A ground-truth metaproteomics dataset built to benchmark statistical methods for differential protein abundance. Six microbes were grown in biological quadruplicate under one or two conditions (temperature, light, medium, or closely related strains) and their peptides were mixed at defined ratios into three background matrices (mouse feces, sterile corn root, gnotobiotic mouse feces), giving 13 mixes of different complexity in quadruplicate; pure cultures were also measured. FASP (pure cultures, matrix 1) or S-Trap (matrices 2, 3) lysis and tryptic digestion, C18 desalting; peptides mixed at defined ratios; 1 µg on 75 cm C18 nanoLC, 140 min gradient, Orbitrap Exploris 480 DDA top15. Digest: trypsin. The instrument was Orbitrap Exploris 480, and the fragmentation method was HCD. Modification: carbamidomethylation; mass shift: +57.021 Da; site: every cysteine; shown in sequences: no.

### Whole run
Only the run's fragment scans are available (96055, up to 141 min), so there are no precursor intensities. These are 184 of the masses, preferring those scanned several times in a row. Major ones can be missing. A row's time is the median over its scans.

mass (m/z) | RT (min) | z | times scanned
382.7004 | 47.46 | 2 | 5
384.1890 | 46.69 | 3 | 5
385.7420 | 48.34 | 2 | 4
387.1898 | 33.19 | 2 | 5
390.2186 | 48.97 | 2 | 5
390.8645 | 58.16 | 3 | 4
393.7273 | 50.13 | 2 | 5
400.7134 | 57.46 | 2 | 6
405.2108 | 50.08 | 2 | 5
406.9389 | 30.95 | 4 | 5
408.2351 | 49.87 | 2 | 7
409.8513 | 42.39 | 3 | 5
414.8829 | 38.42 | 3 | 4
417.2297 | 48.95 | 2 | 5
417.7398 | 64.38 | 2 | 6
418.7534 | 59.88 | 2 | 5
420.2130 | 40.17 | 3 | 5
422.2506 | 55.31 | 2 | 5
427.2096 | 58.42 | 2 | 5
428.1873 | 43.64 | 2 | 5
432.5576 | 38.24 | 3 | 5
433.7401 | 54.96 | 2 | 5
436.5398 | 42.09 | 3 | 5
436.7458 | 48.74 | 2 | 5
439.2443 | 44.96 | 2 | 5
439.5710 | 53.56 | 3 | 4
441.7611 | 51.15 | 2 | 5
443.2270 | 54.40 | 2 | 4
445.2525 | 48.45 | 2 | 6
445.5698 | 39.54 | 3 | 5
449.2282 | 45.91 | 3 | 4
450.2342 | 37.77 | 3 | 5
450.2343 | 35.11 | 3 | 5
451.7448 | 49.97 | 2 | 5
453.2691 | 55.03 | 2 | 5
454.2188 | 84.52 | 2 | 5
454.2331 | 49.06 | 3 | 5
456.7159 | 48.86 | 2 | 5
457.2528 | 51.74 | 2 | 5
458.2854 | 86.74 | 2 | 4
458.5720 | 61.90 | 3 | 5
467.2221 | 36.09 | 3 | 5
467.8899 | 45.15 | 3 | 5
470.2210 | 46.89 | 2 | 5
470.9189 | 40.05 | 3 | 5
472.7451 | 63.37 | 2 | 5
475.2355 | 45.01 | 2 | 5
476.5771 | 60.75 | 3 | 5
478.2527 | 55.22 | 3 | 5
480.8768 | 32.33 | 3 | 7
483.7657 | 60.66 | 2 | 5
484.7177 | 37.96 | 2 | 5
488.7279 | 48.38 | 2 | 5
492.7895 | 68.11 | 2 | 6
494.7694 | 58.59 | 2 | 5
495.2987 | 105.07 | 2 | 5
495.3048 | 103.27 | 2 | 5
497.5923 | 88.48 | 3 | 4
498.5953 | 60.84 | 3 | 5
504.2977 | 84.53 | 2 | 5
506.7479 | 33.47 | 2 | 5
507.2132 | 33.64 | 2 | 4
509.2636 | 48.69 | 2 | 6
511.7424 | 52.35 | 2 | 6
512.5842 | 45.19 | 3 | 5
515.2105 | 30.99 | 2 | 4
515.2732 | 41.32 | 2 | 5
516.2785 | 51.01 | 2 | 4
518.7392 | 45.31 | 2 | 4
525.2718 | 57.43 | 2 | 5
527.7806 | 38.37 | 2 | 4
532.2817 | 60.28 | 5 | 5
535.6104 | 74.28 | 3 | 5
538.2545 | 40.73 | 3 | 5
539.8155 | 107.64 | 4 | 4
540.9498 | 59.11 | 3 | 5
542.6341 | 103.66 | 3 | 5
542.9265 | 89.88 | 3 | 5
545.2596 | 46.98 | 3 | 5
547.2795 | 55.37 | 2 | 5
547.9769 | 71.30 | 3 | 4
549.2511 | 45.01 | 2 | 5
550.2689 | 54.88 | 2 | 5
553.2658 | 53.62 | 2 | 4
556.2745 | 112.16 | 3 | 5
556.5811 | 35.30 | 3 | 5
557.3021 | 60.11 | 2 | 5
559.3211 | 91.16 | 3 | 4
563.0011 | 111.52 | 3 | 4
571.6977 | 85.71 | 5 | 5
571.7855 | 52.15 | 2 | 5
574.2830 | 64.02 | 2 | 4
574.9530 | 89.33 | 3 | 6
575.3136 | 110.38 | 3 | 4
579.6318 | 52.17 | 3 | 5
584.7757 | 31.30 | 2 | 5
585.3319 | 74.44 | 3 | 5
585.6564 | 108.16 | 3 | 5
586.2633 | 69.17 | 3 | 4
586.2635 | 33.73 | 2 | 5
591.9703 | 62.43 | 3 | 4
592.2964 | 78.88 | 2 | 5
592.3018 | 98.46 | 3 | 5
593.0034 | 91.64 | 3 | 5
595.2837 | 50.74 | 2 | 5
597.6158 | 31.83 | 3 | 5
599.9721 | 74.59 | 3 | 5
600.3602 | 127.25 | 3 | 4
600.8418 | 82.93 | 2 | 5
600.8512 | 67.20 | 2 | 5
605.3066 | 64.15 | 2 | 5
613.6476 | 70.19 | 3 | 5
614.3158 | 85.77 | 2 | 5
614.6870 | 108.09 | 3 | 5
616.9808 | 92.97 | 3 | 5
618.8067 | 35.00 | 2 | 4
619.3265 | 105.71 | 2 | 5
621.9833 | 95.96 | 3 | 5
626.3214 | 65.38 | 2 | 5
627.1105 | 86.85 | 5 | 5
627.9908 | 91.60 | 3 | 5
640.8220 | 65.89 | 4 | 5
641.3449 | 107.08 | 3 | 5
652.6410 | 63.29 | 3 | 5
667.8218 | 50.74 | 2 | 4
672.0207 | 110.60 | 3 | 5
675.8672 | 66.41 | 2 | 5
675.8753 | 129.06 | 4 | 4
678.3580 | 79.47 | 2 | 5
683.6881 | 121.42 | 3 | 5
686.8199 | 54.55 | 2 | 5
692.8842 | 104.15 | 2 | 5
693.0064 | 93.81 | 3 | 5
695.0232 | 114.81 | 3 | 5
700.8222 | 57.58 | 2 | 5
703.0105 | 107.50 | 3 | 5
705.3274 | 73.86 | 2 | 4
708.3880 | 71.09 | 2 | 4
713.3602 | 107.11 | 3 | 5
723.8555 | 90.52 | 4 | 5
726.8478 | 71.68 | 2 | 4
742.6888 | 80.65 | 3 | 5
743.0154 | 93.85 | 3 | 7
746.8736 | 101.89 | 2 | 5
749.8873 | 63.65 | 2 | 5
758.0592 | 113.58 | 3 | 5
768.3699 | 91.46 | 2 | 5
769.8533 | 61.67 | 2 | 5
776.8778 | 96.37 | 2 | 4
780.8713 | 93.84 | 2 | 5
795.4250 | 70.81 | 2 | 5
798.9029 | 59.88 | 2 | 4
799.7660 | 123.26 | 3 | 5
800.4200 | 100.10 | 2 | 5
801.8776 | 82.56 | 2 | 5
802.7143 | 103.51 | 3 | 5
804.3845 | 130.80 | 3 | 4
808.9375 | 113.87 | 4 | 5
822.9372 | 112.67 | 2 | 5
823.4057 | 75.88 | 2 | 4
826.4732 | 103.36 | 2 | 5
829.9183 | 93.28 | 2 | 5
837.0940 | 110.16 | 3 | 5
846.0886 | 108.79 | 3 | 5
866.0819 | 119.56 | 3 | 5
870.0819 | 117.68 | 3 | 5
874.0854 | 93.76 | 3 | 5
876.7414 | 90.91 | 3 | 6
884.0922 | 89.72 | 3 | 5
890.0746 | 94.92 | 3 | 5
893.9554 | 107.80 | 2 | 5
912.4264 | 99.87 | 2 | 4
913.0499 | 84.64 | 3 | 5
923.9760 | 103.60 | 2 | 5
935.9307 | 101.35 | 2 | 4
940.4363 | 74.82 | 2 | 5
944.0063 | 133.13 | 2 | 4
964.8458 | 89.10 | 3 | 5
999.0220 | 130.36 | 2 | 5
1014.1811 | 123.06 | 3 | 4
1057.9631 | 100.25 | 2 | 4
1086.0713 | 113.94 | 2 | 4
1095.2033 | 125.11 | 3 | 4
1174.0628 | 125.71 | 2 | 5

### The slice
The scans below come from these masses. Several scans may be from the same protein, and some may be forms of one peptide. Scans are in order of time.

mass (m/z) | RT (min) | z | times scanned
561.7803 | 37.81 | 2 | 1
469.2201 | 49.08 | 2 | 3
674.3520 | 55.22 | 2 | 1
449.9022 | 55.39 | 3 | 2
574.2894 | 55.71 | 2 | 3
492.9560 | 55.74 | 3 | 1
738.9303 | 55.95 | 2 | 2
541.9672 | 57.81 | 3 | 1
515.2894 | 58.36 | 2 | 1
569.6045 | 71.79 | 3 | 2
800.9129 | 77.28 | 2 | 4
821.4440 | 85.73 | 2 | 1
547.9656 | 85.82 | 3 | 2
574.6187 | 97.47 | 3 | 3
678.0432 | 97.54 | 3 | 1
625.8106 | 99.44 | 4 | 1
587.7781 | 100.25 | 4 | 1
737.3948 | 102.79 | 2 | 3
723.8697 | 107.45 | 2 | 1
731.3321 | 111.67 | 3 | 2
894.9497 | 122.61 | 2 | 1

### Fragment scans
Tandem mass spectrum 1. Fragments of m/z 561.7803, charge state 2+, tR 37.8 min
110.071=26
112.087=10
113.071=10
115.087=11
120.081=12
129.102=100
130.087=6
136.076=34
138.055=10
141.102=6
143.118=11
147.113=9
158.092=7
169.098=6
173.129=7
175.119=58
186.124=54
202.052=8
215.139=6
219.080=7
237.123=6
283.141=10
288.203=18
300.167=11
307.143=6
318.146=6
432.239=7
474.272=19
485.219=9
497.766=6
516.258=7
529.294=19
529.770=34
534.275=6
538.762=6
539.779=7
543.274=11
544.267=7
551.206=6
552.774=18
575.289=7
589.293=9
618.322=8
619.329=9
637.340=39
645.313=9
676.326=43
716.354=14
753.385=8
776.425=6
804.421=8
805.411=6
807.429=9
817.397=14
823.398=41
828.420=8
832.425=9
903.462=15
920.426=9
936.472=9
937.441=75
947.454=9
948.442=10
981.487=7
Suggested sequence: GKNFSDGEIR
Match confidence: 99%
Source protein: Alpha-1,4 glucan phosphorylase (glgP, Q1MBT0, Rhizobium johnstonii)
Fragment annotation:
  937.441 y8+
  175.119 y1+
  186.124 b2+
  676.326 y6+
  823.398 y7+
  474.272 y4+
  552.774 prec-H2O++
  288.203 y2+
  120.081 imm(F)
  300.167 b3+
  112.087 imm(R-NH3)
  283.141 b3-NH3+
  948.442 b9+
  589.293 y5+
  158.092 y1-NH3+
  516.258 b5-H2O+
  169.098 b2-NH3+
  534.275 b5+

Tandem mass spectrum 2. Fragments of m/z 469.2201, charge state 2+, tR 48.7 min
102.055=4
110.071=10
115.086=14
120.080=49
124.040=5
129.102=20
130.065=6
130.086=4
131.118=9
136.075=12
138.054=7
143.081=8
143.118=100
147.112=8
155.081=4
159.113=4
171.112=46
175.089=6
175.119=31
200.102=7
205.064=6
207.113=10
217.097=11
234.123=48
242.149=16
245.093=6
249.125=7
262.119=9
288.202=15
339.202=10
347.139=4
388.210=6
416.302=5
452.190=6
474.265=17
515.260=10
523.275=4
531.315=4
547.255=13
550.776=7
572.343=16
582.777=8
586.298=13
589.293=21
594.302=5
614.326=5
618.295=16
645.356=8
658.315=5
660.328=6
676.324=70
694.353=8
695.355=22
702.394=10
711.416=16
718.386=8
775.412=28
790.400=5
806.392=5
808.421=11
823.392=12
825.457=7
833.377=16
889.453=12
Compared with scan 1, the neutral mass is about 185.12 Da lighter. Shared peaks include scan 1's y1+, y2+, y4+, y5+, y6+ and y7+.
Suggested sequence: NFSDGEIR
Match confidence: 99%
Source protein: Alpha-1,4 glucan phosphorylase (glgP, Q1MBT0, Rhizobium johnstonii)
Fragment annotation:
  676.324 y6+
  120.080 imm(F)
  234.123 a2+
  175.119 y1+
  589.293 y5+
  474.265 y4+
  288.202 y2+
  823.392 y7+
  262.119 b2+
  245.093 b2-NH3+
  658.315 y6-H2O+
  102.055 imm(E)

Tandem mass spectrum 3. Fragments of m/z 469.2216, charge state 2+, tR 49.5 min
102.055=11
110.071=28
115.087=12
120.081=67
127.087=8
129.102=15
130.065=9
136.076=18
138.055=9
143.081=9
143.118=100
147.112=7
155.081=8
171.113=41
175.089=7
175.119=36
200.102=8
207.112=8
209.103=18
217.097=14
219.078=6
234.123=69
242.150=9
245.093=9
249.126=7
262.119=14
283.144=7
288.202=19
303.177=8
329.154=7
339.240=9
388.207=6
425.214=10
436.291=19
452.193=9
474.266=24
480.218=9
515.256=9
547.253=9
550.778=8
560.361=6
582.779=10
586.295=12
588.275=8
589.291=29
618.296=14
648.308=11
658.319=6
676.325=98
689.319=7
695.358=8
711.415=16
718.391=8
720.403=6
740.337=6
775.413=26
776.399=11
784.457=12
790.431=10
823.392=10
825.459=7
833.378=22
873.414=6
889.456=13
Same precursor as scan 2. Recurring here: scan 2's b2+, y1+, y2+, y4+, y5+, y6+ and y7+.
Suggested sequence: NFSDGEIR
Match confidence: 99%
Source protein: Alpha-1,4 glucan phosphorylase (glgP, Q1MBT0, Rhizobium johnstonii)
Fragment annotation:
  676.325 y6+
  234.123 a2+
  120.081 imm(F)
  175.119 y1+
  589.291 y5+
  474.266 y4+
  288.202 y2+
  262.119 b2+
  102.055 imm(E)
  823.392 y7+
  245.093 b2-NH3+
  658.319 y6-H2O+

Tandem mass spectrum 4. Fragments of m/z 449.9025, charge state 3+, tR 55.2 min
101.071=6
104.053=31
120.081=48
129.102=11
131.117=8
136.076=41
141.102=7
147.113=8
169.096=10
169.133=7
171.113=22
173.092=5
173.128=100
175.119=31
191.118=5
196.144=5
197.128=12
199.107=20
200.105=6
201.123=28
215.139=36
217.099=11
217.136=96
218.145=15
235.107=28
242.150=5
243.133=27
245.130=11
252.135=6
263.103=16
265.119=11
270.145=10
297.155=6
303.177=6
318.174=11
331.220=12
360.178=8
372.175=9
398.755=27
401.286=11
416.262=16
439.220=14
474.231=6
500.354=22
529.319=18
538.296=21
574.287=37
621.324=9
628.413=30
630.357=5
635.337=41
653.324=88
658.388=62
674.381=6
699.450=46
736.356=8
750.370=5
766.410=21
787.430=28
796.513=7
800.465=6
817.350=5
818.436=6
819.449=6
Suggested sequence: SISLIDESGDRR
Match confidence: 99%
Source protein: Alpha-1,4 glucan phosphorylase (glgP, Q1MBT0, Rhizobium johnstonii)
Fragment annotation:
  173.128 a2+
  574.287 y10++
  175.119 y1+
  201.123 b2+
  243.133 y4-H2O++
  331.220 y2+
  270.145 b3-H2O+
  360.178 y6++
  474.231 y8++
  252.135 y4++
  817.350 y7-NH3+
Likely co-fragmented peptide: TPAQVIIR [z=2] - b2+ 199.107, y3+ 401.286, y4+ 500.354, y5+ 628.413, y6+ 699.450

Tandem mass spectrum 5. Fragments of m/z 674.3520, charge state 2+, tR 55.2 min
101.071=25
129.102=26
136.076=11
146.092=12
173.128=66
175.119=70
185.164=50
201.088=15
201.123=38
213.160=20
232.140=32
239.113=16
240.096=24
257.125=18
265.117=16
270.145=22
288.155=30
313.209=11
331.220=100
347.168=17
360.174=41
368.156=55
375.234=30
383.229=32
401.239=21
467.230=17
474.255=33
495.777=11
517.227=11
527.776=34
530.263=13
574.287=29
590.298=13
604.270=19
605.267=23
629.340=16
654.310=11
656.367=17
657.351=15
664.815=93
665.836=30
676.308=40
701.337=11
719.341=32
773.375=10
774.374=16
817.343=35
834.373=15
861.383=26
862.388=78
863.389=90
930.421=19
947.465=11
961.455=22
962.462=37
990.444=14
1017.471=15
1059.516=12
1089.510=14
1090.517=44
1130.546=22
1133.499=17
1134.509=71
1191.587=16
Same neutral mass as scan 4, in a different charge state and at about the same time. Recurring here: that scan's b2+, y1+, y2+, y6++ and y10++.
Suggested sequence: SISLIDESGDRR
Match confidence: 90%
Source protein: Alpha-1,4 glucan phosphorylase (glgP, Q1MBT0, Rhizobium johnstonii)
Fragment annotation:
  331.220 y2+
  175.119 y1+
  173.128 a2+
  360.174 y6++
  201.123 b2+
  817.343 y7-NH3+
  719.341 y6+
  383.229 b4-H2O+
  665.836 prec-NH3++
  288.155 b3+
  574.287 y10++
  270.145 b3-H2O+
  1130.546 y10-NH3+
  401.239 b4+
  930.421 y8-NH3+
  1017.471 b10+
  834.373 y7+
  590.298 y5+
  313.209 y2-H2O+
  701.337 y6-H2O+

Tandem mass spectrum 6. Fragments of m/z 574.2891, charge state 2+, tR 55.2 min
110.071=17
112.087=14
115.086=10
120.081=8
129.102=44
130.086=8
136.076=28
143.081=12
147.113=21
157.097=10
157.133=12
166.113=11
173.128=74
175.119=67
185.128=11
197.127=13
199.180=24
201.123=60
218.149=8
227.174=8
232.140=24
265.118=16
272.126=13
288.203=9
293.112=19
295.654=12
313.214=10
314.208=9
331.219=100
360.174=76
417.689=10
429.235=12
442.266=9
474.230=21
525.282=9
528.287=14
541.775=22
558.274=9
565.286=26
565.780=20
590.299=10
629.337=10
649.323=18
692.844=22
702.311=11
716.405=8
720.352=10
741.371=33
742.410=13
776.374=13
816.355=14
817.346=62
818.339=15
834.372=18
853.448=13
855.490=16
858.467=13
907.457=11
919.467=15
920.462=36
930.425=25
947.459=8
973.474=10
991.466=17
Compared with scan 4, the neutral mass is about 200.12 Da lighter. Recurring here: scan 4's b2+, y1+, y2+, y6++ and y8++.
Suggested sequence: SLIDESGDRR
Match confidence: 99%
Source protein: Alpha-1,4 glucan phosphorylase (glgP, Q1MBT0, Rhizobium johnstonii)
Fragment annotation:
  331.219 y2+
  360.174 y6++
  173.128 a2+
  175.119 y1+
  817.346 b8+
  201.123 b2+
  565.286 prec-H2O++
  930.425 y8-NH3+
  199.180 int. LI-CO
  474.230 y8++
  565.780 prec-NH3++
  834.372 y7+
  112.087 imm(R-NH3)
  816.355 y7-H2O+
  295.654 y5++
  429.235 b4+
  702.311 y6-NH3+
  590.299 y5+
  417.689 y7++
  314.208 b3+
  558.274 b5+
  947.459 y8+
  227.174 int. LI

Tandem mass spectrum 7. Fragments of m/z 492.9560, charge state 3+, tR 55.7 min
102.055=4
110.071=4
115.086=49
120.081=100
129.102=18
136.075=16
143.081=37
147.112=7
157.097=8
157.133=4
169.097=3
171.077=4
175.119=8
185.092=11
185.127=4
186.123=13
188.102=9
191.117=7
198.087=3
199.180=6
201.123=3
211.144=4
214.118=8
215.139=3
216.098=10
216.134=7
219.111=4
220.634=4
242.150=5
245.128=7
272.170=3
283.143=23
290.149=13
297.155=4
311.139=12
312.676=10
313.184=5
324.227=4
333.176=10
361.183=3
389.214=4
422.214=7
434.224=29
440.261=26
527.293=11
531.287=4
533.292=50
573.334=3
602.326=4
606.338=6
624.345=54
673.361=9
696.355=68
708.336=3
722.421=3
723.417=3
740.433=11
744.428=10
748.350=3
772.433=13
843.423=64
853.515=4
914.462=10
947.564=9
Suggested sequence: NTVSKPIIPSPAPR
Match confidence: 99%
Source protein: Alpha-1,4 glucan phosphorylase (glgP, Q1MBT0, Rhizobium johnstonii)
Fragment annotation:
  624.345 y6+
  440.261 y4+
  740.433 b7+
  527.293 y5+
  312.676 y6++
  216.098 b2+
  947.564 y9+
  188.102 a2+
  175.119 y1+
  606.338 y6-H2O+
  313.184 int. SKP
  853.515 b8+
  220.634 y4++
  297.155 b3-H2O+
  324.227 int. PII
  198.087 b2-H2O+
  573.334 y11-NH3++
  722.421 b7-H2O+
  272.170 y2+
Likely co-fragmented peptide: AAFYVTGEK [z=2] - b2+ 143.081, y1+ 147.112, b3+ 290.149, y3+ 333.176, y4+ 434.224, y5+ 533.292, y6+ 696.355, y7+ 843.423, y8+ 914.462

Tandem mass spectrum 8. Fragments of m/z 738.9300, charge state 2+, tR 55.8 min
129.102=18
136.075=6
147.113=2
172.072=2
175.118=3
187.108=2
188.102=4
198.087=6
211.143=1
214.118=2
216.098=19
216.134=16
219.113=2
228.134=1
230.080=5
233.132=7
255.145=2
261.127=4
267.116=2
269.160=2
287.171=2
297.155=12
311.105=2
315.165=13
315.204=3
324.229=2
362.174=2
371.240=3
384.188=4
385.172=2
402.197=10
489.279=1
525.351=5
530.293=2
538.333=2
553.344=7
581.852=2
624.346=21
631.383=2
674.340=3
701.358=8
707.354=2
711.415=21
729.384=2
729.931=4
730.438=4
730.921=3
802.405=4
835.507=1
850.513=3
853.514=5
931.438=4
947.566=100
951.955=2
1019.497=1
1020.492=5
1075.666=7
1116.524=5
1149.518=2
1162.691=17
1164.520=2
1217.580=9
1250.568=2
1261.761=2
Same neutral mass as scan 7, in a different charge state and at about the same time. The peaks in common include scan 7's b2+, b8+, y1+, y6+ and y9+.
Suggested sequence: NTVSKPIIPSPAPR
Match confidence: 99%
Source protein: Alpha-1,4 glucan phosphorylase (glgP, Q1MBT0, Rhizobium johnstonii)
Fragment annotation:
  947.566 y9+
  624.346 y6+
  216.098 b2+
  1162.691 y11+
  216.134 int. SK
  315.165 b3+
  297.155 b3-H2O+
  402.197 b4+
  1075.666 y10+
  198.087 b2-H2O+
  853.514 b8+
  730.438 prec-H2O++ M+1
  188.102 a2+
  384.188 b4-H2O+
  729.931 prec-H2O++
  175.118 y1+
  850.513 y8+
  315.204 int. VSK
  538.333 y10++
  287.171 a3+
  1261.761 y12+
  530.293 b5+
  385.172 b4-NH3+
  581.852 y11++
  255.145 y2-NH3+
  187.108 int. VS
  631.383 y12++
  324.229 int. PII
  211.143 int. PI
  835.507 b8-H2O+
Likely co-fragmented peptide: M(+15.99)ITGQETPDGGSIR [z=2] - b2+ 261.127, b3+ 362.174, y5+ 489.279, y7+ 701.358, y8+ 802.405, y11+ 1116.524, y12+ 1217.580

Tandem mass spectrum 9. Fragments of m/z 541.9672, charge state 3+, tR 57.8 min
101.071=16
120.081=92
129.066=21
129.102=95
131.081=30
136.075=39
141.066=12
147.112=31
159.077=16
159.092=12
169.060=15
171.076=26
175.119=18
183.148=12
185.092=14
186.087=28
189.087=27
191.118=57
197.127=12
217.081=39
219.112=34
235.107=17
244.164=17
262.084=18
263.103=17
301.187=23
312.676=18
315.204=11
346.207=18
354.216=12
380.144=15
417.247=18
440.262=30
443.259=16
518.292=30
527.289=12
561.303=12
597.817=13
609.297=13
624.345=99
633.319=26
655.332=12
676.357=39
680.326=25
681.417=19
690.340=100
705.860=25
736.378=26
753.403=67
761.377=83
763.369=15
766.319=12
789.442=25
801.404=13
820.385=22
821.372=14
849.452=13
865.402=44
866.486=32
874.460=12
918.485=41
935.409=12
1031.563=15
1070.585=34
Relative to scan 7, this peptide measures about 147.03 Da heavier. Shared peaks include scan 7's y1+, y4+, y5+, y6+ and y6++.
Suggested sequence: M(+15.99)NTVSKPIIPSPAPR
Match confidence: 90%
Source protein: Alpha-1,4 glucan phosphorylase (glgP, Q1MBT0, Rhizobium johnstonii)
Fragment annotation:
  624.345 y6+
  440.262 y4+
  175.119 y1+
  417.247 y8-NH3++
  312.676 y6++
  262.084 b2+
  527.289 y5+
Likely co-fragmented peptide: ANGWKPVIAGDTAGAAK [z=3] - y1+ 147.112, b2+ 186.087, y4+ 346.207, y6+ 518.292, y7+ 633.319, y8+ 690.340, b7+ 753.403, y9+ 761.377, b8+ 866.486, y10+ 874.460, y12+ 1070.585

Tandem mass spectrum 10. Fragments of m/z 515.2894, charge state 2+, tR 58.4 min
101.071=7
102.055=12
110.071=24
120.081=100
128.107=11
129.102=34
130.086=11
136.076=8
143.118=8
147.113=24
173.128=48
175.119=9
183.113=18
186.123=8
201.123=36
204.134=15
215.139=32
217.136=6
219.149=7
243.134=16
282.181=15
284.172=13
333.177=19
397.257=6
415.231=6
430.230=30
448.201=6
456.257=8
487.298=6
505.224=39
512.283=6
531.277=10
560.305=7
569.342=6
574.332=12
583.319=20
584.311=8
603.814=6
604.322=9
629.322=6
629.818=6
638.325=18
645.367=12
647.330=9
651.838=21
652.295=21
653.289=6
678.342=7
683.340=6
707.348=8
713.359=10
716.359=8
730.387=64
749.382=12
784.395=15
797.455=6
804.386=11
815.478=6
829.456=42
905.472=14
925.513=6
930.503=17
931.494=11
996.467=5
Suggested sequence: VTVFADLHK
Match confidence: 99%
Source protein: Alpha-1,4 glucan phosphorylase (glgP, Q1MBT0, Rhizobium johnstonii)
Fragment annotation:
  120.081 imm(F)
  730.387 y6+
  173.128 a2+
  829.456 y7+
  201.123 b2+
  129.102 y1-H2O+
  110.071 imm(H)
  147.113 y1+
  583.319 y5+
  183.113 b2-H2O+
  930.503 y8+
  282.181 b3-H2O+
  284.172 y2+
  130.086 y1-NH3+
  713.359 y6-NH3+
  415.231 y7++
  512.283 y4+
  397.257 y3+
Likely co-fragmented peptide: IEGPDKGVAFTPEGK [z=3] - y2+ 204.134, b2+ 243.134, y3+ 333.177, y4+ 430.230, y5+ 531.277, y6+ 678.342, y7+ 749.382, y9+ 905.472

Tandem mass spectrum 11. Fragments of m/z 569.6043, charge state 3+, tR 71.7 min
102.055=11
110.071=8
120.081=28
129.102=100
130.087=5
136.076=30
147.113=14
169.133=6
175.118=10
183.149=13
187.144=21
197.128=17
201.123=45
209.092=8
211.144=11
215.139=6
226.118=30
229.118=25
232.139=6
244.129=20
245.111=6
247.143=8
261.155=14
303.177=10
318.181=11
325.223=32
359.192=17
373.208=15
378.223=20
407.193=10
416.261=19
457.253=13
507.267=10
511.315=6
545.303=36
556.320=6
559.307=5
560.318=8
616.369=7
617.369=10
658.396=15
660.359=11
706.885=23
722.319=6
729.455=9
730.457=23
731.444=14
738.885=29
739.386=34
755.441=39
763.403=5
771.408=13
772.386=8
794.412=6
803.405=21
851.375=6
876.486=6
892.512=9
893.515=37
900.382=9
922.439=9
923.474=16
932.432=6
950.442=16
Suggested sequence: HLQQYDDFTSLPDK
Match confidence: 99%
Source protein: Alpha-1,4 glucan phosphorylase (glgP, Q1MBT0, Rhizobium johnstonii)
Fragment annotation:
  129.102 y1-H2O+
  136.076 imm(Y)
  120.081 imm(F)
  244.129 y2-H2O+
  359.192 y3+
  147.113 y1+
  660.359 y6+
  507.267 b4+
  900.382 b7+
  110.071 imm(H)
  245.111 y2-NH3+
  130.087 y1-NH3+
  559.307 y5+
Likely co-fragmented peptide: VEGM(+15.99)RPYTPLELAGR [z=3] - y1+ 175.118, b2+ 229.118, y2+ 232.139, y3+ 303.177, y4+ 416.261, y5+ 545.303, y7+ 755.441, b8+ 950.442

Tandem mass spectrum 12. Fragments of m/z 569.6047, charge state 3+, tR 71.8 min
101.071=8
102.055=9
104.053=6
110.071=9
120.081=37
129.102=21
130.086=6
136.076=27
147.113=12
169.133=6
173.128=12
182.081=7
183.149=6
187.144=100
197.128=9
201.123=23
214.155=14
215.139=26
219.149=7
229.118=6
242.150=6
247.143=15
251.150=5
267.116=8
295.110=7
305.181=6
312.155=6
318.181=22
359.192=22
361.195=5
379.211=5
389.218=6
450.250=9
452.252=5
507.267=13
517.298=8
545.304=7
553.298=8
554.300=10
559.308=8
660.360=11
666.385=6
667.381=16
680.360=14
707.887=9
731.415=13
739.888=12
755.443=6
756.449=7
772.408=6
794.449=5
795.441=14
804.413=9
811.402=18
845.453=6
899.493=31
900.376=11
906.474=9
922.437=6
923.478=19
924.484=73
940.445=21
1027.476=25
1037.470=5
The same precursor as scan 11 and at about the same time. The peaks in common include that scan's b4+, b7+, y1+, y3+, y5+ and y6+.
Suggested sequence: HLQQYDDFTSLPDK
Match confidence: 99%
Source protein: Alpha-1,4 glucan phosphorylase (glgP, Q1MBT0, Rhizobium johnstonii)
Fragment annotation:
  120.081 imm(F)
  136.076 imm(Y)
  359.192 y3+
  129.102 y1-H2O+
  507.267 b4+
  147.113 y1+
  900.376 b7+
  660.360 y6+
  110.071 imm(H)
  559.308 y5+
  101.071 imm(Q)
  922.437 y8+
  130.086 y1-NH3+
  251.150 b2+
  1037.470 y9+
  361.195 b3-H2O+
  379.211 b3+
Likely co-fragmented peptide: TIEQLTFASK [z=2] - b2+ 215.139, y3+ 305.181, y4+ 452.252, y5+ 553.298, y6+ 666.385, y8+ 923.478

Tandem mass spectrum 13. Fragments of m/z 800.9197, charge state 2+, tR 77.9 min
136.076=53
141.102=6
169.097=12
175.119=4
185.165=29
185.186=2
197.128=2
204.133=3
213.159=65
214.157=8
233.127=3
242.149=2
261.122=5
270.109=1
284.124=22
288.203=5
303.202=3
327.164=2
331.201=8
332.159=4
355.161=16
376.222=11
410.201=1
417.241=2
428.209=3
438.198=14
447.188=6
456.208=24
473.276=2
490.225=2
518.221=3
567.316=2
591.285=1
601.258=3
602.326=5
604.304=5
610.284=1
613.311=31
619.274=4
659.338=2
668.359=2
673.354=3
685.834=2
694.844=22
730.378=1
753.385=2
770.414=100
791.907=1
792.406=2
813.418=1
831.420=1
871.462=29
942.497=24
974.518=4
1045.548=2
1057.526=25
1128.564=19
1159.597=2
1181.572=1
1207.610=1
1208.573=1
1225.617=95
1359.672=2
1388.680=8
Suggested sequence: VLYPADATPAGQELR
Match confidence: 99%
Source protein: Alpha-1,4 glucan phosphorylase (glgP, Q1MBT0, Rhizobium johnstonii)
Fragment annotation:
  770.414 y7+
  1225.617 y12+
  213.159 b2+
  136.076 imm(Y)
  613.311 y12++
  871.462 y8+
  185.165 a2+
  1057.526 y10+
  456.208 int. PADAT
  942.497 y9+
  694.844 y13++
  284.124 int. PAD
  1128.564 y11+
  355.161 int. PADA
  169.097 int. PA
  376.222 b3+
  1388.680 y13+
  141.102 int. PA-CO
  447.188 int. YPAD
  604.304 y12-H2O++
  288.203 y2+
  261.122 int. YP
  602.326 y5+
  175.119 y1+
  332.159 int. YPA
  233.127 int. YP-CO
  417.241 y3+
  685.834 y13-H2O++
  327.164 int. TPAG
  792.406 prec-NH3++
  659.338 b6+
  473.276 b4+
  753.385 y7-NH3+
  791.907 prec-H2O++
  813.418 b8-H2O+
  831.420 b8+
  730.378 b7+
  1207.610 y12-H2O+
Likely co-fragmented peptide: QIAENAGDEASIVVGK [z=2] - y2+ 204.133, b2+ 242.149, y3+ 303.202, y10+ 974.518, y11+ 1045.548, y12+ 1159.597, y14+ 1359.672

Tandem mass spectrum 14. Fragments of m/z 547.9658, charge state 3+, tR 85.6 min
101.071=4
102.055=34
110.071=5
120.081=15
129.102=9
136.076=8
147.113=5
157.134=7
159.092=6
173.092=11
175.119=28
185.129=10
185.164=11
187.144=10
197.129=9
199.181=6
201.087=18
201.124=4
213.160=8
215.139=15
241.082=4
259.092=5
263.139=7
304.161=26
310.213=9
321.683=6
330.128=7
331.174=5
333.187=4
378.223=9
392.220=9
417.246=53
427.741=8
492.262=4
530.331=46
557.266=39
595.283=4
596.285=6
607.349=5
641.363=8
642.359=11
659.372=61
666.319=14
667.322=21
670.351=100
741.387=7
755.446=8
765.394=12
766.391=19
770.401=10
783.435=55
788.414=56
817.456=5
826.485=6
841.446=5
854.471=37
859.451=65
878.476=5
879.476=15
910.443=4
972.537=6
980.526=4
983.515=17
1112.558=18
Suggested sequence: SSRPEILAEEIIER
Match confidence: 99%
Source protein: Alpha-1,4 glucan phosphorylase (glgP, Q1MBT0, Rhizobium johnstonii)
Fragment annotation:
  670.351 b6+
  859.451 y7+
  659.372 y5+
  788.414 y6+
  783.435 b7+
  417.246 y3+
  530.331 y4+
  557.266 b5+
  854.471 b8+
  102.055 imm(E)
  175.119 y1+
  304.161 y2+
  1112.558 b10+
  201.087 int. AE
  983.515 b9+
  642.359 a6+
  173.092 int. AE-CO
  770.401 y6-H2O+
  185.129 int. LA
  392.220 b7++
  755.446 a7+
  641.363 y5-H2O+
  427.741 b8++
  157.134 int. LA-CO
  330.128 int. AEE
  972.537 y8+
  841.446 y7-H2O+
  259.092 int. EE
  331.174 b3+
  241.082 int. EE-H2O
  492.262 b9++
Likely co-fragmented peptide: LTIVAFDGTR [z=2] - b2+ 215.139, y3+ 333.187, y5+ 595.283, y6+ 666.319, y7+ 765.394, y8+ 878.476

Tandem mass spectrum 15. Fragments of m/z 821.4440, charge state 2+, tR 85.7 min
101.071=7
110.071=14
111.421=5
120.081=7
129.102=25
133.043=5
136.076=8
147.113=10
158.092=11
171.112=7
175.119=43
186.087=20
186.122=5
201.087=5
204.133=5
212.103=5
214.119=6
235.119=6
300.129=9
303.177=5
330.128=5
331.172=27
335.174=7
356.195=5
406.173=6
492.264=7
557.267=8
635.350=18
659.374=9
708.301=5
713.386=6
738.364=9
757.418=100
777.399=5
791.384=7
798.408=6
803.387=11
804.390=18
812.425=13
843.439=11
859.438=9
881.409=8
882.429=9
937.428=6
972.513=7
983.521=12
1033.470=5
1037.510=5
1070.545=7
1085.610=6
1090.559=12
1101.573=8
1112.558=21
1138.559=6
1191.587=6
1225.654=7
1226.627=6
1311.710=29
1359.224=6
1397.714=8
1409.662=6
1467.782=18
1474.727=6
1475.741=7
Same neutral mass as scan 14, in a different charge state and at about the same time. Shared peaks include that scan's b3+, b5+, b9+, b9++, b10+, y1+, y5+ and y7+.
Suggested sequence: SSRPEILAEEIIER
Match confidence: 99%
Source protein: Alpha-1,4 glucan phosphorylase (glgP, Q1MBT0, Rhizobium johnstonii)
Fragment annotation:
  175.119 y1+
  1311.710 y11+
  331.172 b3+
  1112.558 b10+
  1467.782 b13+
  812.425 prec-H2O++
  983.521 b9+
  158.092 y1-NH3+
  659.374 y5+
  859.438 y7+
  557.267 b5+
  1225.654 b11+
  492.264 b9++
  1085.610 y9+
  330.128 int. AEE
  303.177 a3+

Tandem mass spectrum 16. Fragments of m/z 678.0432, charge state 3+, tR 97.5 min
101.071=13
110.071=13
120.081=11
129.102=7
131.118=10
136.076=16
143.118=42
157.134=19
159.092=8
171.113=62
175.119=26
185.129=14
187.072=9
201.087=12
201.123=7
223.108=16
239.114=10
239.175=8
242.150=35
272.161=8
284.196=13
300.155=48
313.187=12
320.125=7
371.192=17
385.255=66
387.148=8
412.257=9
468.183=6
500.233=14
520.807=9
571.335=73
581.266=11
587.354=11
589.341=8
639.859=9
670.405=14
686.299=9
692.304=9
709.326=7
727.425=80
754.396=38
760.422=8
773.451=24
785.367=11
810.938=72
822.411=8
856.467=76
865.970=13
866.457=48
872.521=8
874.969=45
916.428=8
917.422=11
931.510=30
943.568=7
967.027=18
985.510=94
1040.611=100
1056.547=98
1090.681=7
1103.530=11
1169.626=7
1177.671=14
Suggested sequence: VAIQLNDTHPAVSVAELVR
Match confidence: 99%
Source protein: Alpha-1,4 glucan phosphorylase (glgP, Q1MBT0, Rhizobium johnstonii)
Fragment annotation:
  1040.611 y10+
  810.938 y15++
  171.113 b2+
  866.457 y16-NH3++
  874.969 y16++
  143.118 a2+
  242.150 int. IQ
  931.510 y17++
  175.119 y1+
  773.451 y7+
  157.134 int. AI-CO
  967.027 y18++
  185.129 int. AI
  1177.671 y11+
  284.196 b3+
  865.970 y16-H2O++
  101.071 imm(Q)
  110.071 imm(H)
  313.187 int. AIQ
  201.087 int. AE
  587.354 y5+
  239.114 int. TH
  520.807 y10++
  412.257 b4+
  639.859 y12++
  589.341 y11++
  872.521 y8+
  943.568 y9+
  468.183 int. NDTH
Likely co-fragmented peptide: ADIAEEGVWPIR [z=2] - b2+ 187.072, b3+ 300.155, b4+ 371.192, y3+ 385.255, b5+ 500.233, y4+ 571.335, y5+ 670.405, b7+ 686.299, y6+ 727.425, b8+ 785.367, y7+ 856.467, y8+ 985.510, y9+ 1056.547, y10+ 1169.626

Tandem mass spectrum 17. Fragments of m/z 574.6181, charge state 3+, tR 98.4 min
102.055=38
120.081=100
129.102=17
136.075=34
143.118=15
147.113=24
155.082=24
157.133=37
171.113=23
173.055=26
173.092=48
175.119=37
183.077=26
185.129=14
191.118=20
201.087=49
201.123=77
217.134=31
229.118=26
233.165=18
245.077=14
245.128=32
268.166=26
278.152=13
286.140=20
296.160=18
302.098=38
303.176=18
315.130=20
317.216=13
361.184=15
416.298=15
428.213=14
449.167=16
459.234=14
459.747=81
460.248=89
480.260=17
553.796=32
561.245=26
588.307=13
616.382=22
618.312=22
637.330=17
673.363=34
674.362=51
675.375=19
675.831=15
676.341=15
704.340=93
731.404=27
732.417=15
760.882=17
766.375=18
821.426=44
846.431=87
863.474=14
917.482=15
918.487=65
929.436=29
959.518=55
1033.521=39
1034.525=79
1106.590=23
Suggested sequence: EAIGDEFLDDAEKLR isolated at M+1
Match confidence: 99%
Source protein: Alpha-1,4 glucan phosphorylase (glgP, Q1MBT0, Rhizobium johnstonii)
Fragment annotation:
  120.081 imm(F)
  704.340 y12++
  846.431 y7+
  959.518 y8+
  201.087 b2+
  173.092 a2+
  302.098 int. GDE
  102.055 a1+
  175.119 y1+
  553.796 y9++
  731.404 y6+
  183.077 b2-H2O+
  1106.590 y9+
  618.312 y10++
  616.382 y5+
  286.140 int. IGD
  296.160 b3-H2O+
  760.882 y13++
  480.260 y8++
  449.167 int. GDEF
  416.298 y3+
  675.831 y11++

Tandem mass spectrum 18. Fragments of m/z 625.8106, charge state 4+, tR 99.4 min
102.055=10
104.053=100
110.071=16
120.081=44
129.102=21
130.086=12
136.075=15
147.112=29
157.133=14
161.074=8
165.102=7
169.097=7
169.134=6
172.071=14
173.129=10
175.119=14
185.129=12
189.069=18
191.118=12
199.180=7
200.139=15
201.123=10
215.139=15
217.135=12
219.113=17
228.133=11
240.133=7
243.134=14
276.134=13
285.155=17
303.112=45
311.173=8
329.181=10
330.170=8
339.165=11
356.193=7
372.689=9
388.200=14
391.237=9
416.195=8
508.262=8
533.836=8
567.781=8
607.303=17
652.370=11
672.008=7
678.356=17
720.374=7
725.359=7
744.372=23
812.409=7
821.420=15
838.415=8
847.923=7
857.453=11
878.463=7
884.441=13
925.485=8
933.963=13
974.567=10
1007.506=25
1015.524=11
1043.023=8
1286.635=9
Suggested sequence: MGNLAFVGSHSIN(+0.98)GVSALHTDLMK
Match confidence: 95%
Source protein: Alpha-1,4 glucan phosphorylase (glgP, Q1MBT0, Rhizobium johnstonii)
Fragment annotation:
  104.053 imm(M)
  303.112 b3+
  120.081 imm(F)
  147.112 y1+
  1007.506 y19++
  744.372 y6+
  129.102 y1-H2O+
  189.069 b2+
  285.155 int. GNL
  607.303 y5+
  219.113 int. AF
  110.071 imm(H)
  200.139 int. NL-CO
  157.133 int. LA-CO
  388.200 a4+
  172.071 int. GN
  933.963 y18++
  884.441 y17++
  130.086 y1-NH3+
  185.129 int. LA
  191.118 int. AF-CO
  857.453 y7+
  1015.524 y9+
  228.133 int. NL
  201.123 int. SI
  173.129 int. SI-CO
  391.237 y3+
  372.689 y6++
  1286.635 y12+
  416.195 b4+
  1043.023 y20++
  508.262 y9++
  161.074 a2+
  812.409 y15++
  356.193 int. GNLA
  672.008 y19+++

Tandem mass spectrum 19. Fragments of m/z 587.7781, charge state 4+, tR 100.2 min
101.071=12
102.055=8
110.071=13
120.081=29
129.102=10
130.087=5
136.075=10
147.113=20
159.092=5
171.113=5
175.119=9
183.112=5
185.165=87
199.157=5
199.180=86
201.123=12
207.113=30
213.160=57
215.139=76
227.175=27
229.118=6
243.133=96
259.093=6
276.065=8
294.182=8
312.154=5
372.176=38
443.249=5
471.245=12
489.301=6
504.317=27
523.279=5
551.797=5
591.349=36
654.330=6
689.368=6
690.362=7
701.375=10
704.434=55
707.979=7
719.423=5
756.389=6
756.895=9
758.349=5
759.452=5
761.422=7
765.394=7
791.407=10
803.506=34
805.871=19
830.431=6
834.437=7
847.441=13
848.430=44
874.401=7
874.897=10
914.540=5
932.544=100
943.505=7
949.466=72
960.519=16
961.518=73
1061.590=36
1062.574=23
Suggested sequence: LLCDVHGMDFDQAWDITRR
Match confidence: 90%
Source protein: Alpha-1,4 glucan phosphorylase (glgP, Q1MBT0, Rhizobium johnstonii)
Fragment annotation:
  199.180 a2+
  120.081 imm(F)
  227.175 b2+
  805.871 y13++
  110.071 imm(H)
  101.071 imm(Q)
  874.897 y14++ M+1
  175.119 y1+
  707.979 y17+++
  874.401 y14++
  654.330 y10++
  523.279 y8++
  159.092 imm(W)

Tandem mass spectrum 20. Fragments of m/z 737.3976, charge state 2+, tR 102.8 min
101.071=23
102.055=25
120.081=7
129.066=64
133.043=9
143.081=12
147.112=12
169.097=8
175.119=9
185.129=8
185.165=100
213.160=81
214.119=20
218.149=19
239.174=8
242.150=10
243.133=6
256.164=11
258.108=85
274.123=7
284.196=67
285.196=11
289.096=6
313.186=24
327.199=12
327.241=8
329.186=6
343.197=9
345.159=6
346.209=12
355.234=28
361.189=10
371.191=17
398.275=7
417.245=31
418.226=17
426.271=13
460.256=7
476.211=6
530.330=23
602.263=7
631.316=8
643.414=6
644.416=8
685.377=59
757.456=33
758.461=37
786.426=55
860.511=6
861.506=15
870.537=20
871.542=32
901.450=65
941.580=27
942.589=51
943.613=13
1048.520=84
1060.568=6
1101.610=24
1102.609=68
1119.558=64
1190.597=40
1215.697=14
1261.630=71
Suggested sequence: VIAAAFDTPAVGWR
Match confidence: 99%
Source protein: Alpha-1,4 glucan phosphorylase (glgP, Q1MBT0, Rhizobium johnstonii)
Fragment annotation:
  185.165 a2+
  1048.520 y9+
  213.160 b2+
  1261.630 y12+
  284.196 b3+
  901.450 y8+
  1119.558 y10+
  685.377 y6+
  786.426 y7+
  1190.597 y11+
  355.234 b4+
  214.119 int. AAA
  426.271 b5+
  143.081 int. AA
  256.164 int. IAA
  361.189 int. AAAF
  175.119 y1+
  327.241 a4+
  185.129 int. IA
  169.097 int. PA
  631.316 y12++
  120.081 imm(F)
  398.275 a5+
Likely co-fragmented peptide: GAELCAINILAQAK [z=2] - b2+ 129.066, y1+ 147.112, y2+ 218.149, b3+ 258.108, y3+ 346.209, b4+ 371.191, y4+ 417.245, y5+ 530.330, b6+ 602.263, y6+ 643.414, y7+ 757.456, y8+ 870.537, y9+ 941.580, y10+ 1101.610

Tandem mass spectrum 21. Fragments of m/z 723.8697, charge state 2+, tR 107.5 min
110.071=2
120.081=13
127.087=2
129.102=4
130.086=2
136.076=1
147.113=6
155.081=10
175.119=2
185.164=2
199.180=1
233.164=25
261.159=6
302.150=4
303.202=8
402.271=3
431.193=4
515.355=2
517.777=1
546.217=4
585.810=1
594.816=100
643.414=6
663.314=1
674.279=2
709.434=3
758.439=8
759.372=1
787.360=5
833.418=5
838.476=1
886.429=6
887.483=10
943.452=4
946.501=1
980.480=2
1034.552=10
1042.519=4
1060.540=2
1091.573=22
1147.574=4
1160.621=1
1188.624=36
Suggested sequence: DAISNLGLMEEVR
Match confidence: 90%
Source protein: Alpha-1,4 glucan phosphorylase (glgP, Q1MBT0, Rhizobium johnstonii)
Fragment annotation:
  833.418 y7+
  1147.574 y10+
  1060.540 y9+
  175.119 y1+
  946.501 y8+
  663.314 y5+
  759.372 y6-NH3+

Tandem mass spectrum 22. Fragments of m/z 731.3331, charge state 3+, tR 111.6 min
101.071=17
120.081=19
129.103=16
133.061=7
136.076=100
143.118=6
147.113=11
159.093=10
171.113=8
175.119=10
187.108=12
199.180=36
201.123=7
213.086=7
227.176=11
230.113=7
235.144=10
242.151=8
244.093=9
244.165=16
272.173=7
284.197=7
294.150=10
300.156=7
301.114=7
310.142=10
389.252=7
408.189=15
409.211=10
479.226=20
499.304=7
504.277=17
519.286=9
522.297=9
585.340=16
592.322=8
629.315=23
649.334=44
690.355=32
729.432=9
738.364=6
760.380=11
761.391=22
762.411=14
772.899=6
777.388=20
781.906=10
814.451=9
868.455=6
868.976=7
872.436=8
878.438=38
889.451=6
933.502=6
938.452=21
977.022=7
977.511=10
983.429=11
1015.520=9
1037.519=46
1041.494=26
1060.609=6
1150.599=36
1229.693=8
Suggested sequence: LLCDVHGMDFDQAWDITR
Match confidence: 90%
Source protein: Alpha-1,4 glucan phosphorylase (glgP, Q1MBT0, Rhizobium johnstonii)
Fragment annotation:
  199.180 a2+
  690.355 y5+
  761.391 y6+
  120.081 imm(F)
  504.277 y4+
  101.071 imm(Q)
  983.429 y16++
  227.176 b2+
  159.093 imm(W)
  175.119 y1+
  872.436 y7-NH3+
  389.252 y3+
  738.364 b6+
  889.451 y7+
Likely co-fragmented peptide: LGLETDPPDVLYTQGLANM(+15.99)K [z=3] - y1+ 147.113, b2+ 171.113, b3+ 284.197, y2+ 294.150, b6+ 629.315, y6+ 649.334, y8+ 878.438, b9+ 938.452, b10+ 1037.519, b11+ 1150.599

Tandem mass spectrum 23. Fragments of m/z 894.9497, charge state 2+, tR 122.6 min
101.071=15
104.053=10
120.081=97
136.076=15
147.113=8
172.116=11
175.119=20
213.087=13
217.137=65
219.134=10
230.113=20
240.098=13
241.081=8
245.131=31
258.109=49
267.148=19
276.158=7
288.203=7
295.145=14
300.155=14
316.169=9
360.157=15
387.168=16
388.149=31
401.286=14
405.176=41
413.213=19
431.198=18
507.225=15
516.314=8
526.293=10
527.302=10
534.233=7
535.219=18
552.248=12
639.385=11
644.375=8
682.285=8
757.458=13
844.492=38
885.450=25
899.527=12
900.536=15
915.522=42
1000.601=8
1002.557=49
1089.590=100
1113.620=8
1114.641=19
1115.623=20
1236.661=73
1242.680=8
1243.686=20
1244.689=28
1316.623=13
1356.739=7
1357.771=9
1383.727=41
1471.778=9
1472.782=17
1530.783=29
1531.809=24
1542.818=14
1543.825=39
Suggested sequence: QEFFFSSASLQDILR isolated at M+1
Match confidence: 99%
Source protein: Alpha-1,4 glucan phosphorylase (glgP, Q1MBT0, Rhizobium johnstonii)
Fragment annotation:
  1089.590 y10+
  120.081 imm(F)
  1236.661 y11+
  1002.557 y9+
  258.109 b2+
  915.522 y8+
  405.176 b3+
  1383.727 y12+
  844.492 y7+
  388.149 b3-NH3+
  1530.783 y13+
  885.450 prec-H2O++
  230.113 a2+
  175.119 y1+
  267.148 int. FF-CO
  535.219 b4-NH3+
  387.168 b3-H2O+
  101.071 a1+
  401.286 y3+
  295.145 int. FF
  757.458 y6+
  240.098 b2-H2O+
  552.248 b4+
  644.375 y5+
  682.285 b5-NH3+
  516.314 y4+
  241.081 b2-NH3+
  288.203 y2+
  534.233 b4-H2O+

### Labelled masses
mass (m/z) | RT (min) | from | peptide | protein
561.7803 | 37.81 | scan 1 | GKNFSDGEIR | glgP
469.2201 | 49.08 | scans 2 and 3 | NFSDGEIR | glgP
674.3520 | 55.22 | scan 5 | SISLIDESGDRR | glgP
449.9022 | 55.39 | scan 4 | SISLIDESGDRR | glgP
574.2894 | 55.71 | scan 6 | SLIDESGDRR | glgP
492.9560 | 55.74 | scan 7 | NTVSKPIIPSPAPR | glgP
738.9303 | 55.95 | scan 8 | NTVSKPIIPSPAPR | glgP
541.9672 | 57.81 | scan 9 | M(+15.99)NTVSKPIIPSPAPR | glgP
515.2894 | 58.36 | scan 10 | VTVFADLHK | glgP
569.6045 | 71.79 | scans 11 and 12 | HLQQYDDFTSLPDK | glgP
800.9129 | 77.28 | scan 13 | VLYPADATPAGQELR | glgP
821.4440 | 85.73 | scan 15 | SSRPEILAEEIIER | glgP
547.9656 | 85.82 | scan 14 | SSRPEILAEEIIER | glgP
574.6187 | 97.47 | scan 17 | EAIGDEFLDDAEKLR isolated at M+1 | glgP
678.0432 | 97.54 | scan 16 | VAIQLNDTHPAVSVAELVR | glgP
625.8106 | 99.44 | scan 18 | MGNLAFVGSHSIN(+0.98)GVSALHTDLMK | glgP
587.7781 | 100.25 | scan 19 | LLCDVHGMDFDQAWDITRR | glgP
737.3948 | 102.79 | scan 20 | VIAAAFDTPAVGWR | glgP
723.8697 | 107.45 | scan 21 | DAISNLGLMEEVR | glgP
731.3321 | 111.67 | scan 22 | LLCDVHGMDFDQAWDITR | glgP
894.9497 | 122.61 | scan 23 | QEFFFSSASLQDILR isolated at M+1 | glgP

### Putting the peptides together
- Scans 1, 2, 3, 4, 5, 6, 7, 8, 9, 10, 11, 12, 13, 14, 15, 16, 17, 18, 19, 20, 21, 22 and 23: 18 peptides of Alpha-1,4 glucan phosphorylase (glgP, Q1MBT0, Rhizobium johnstonii). These scans cover residues 1-29, 92-104, 221-234, 278-292, 295-309, 311-362, 409-430, 433-465 and 497-511 of its 820 residues.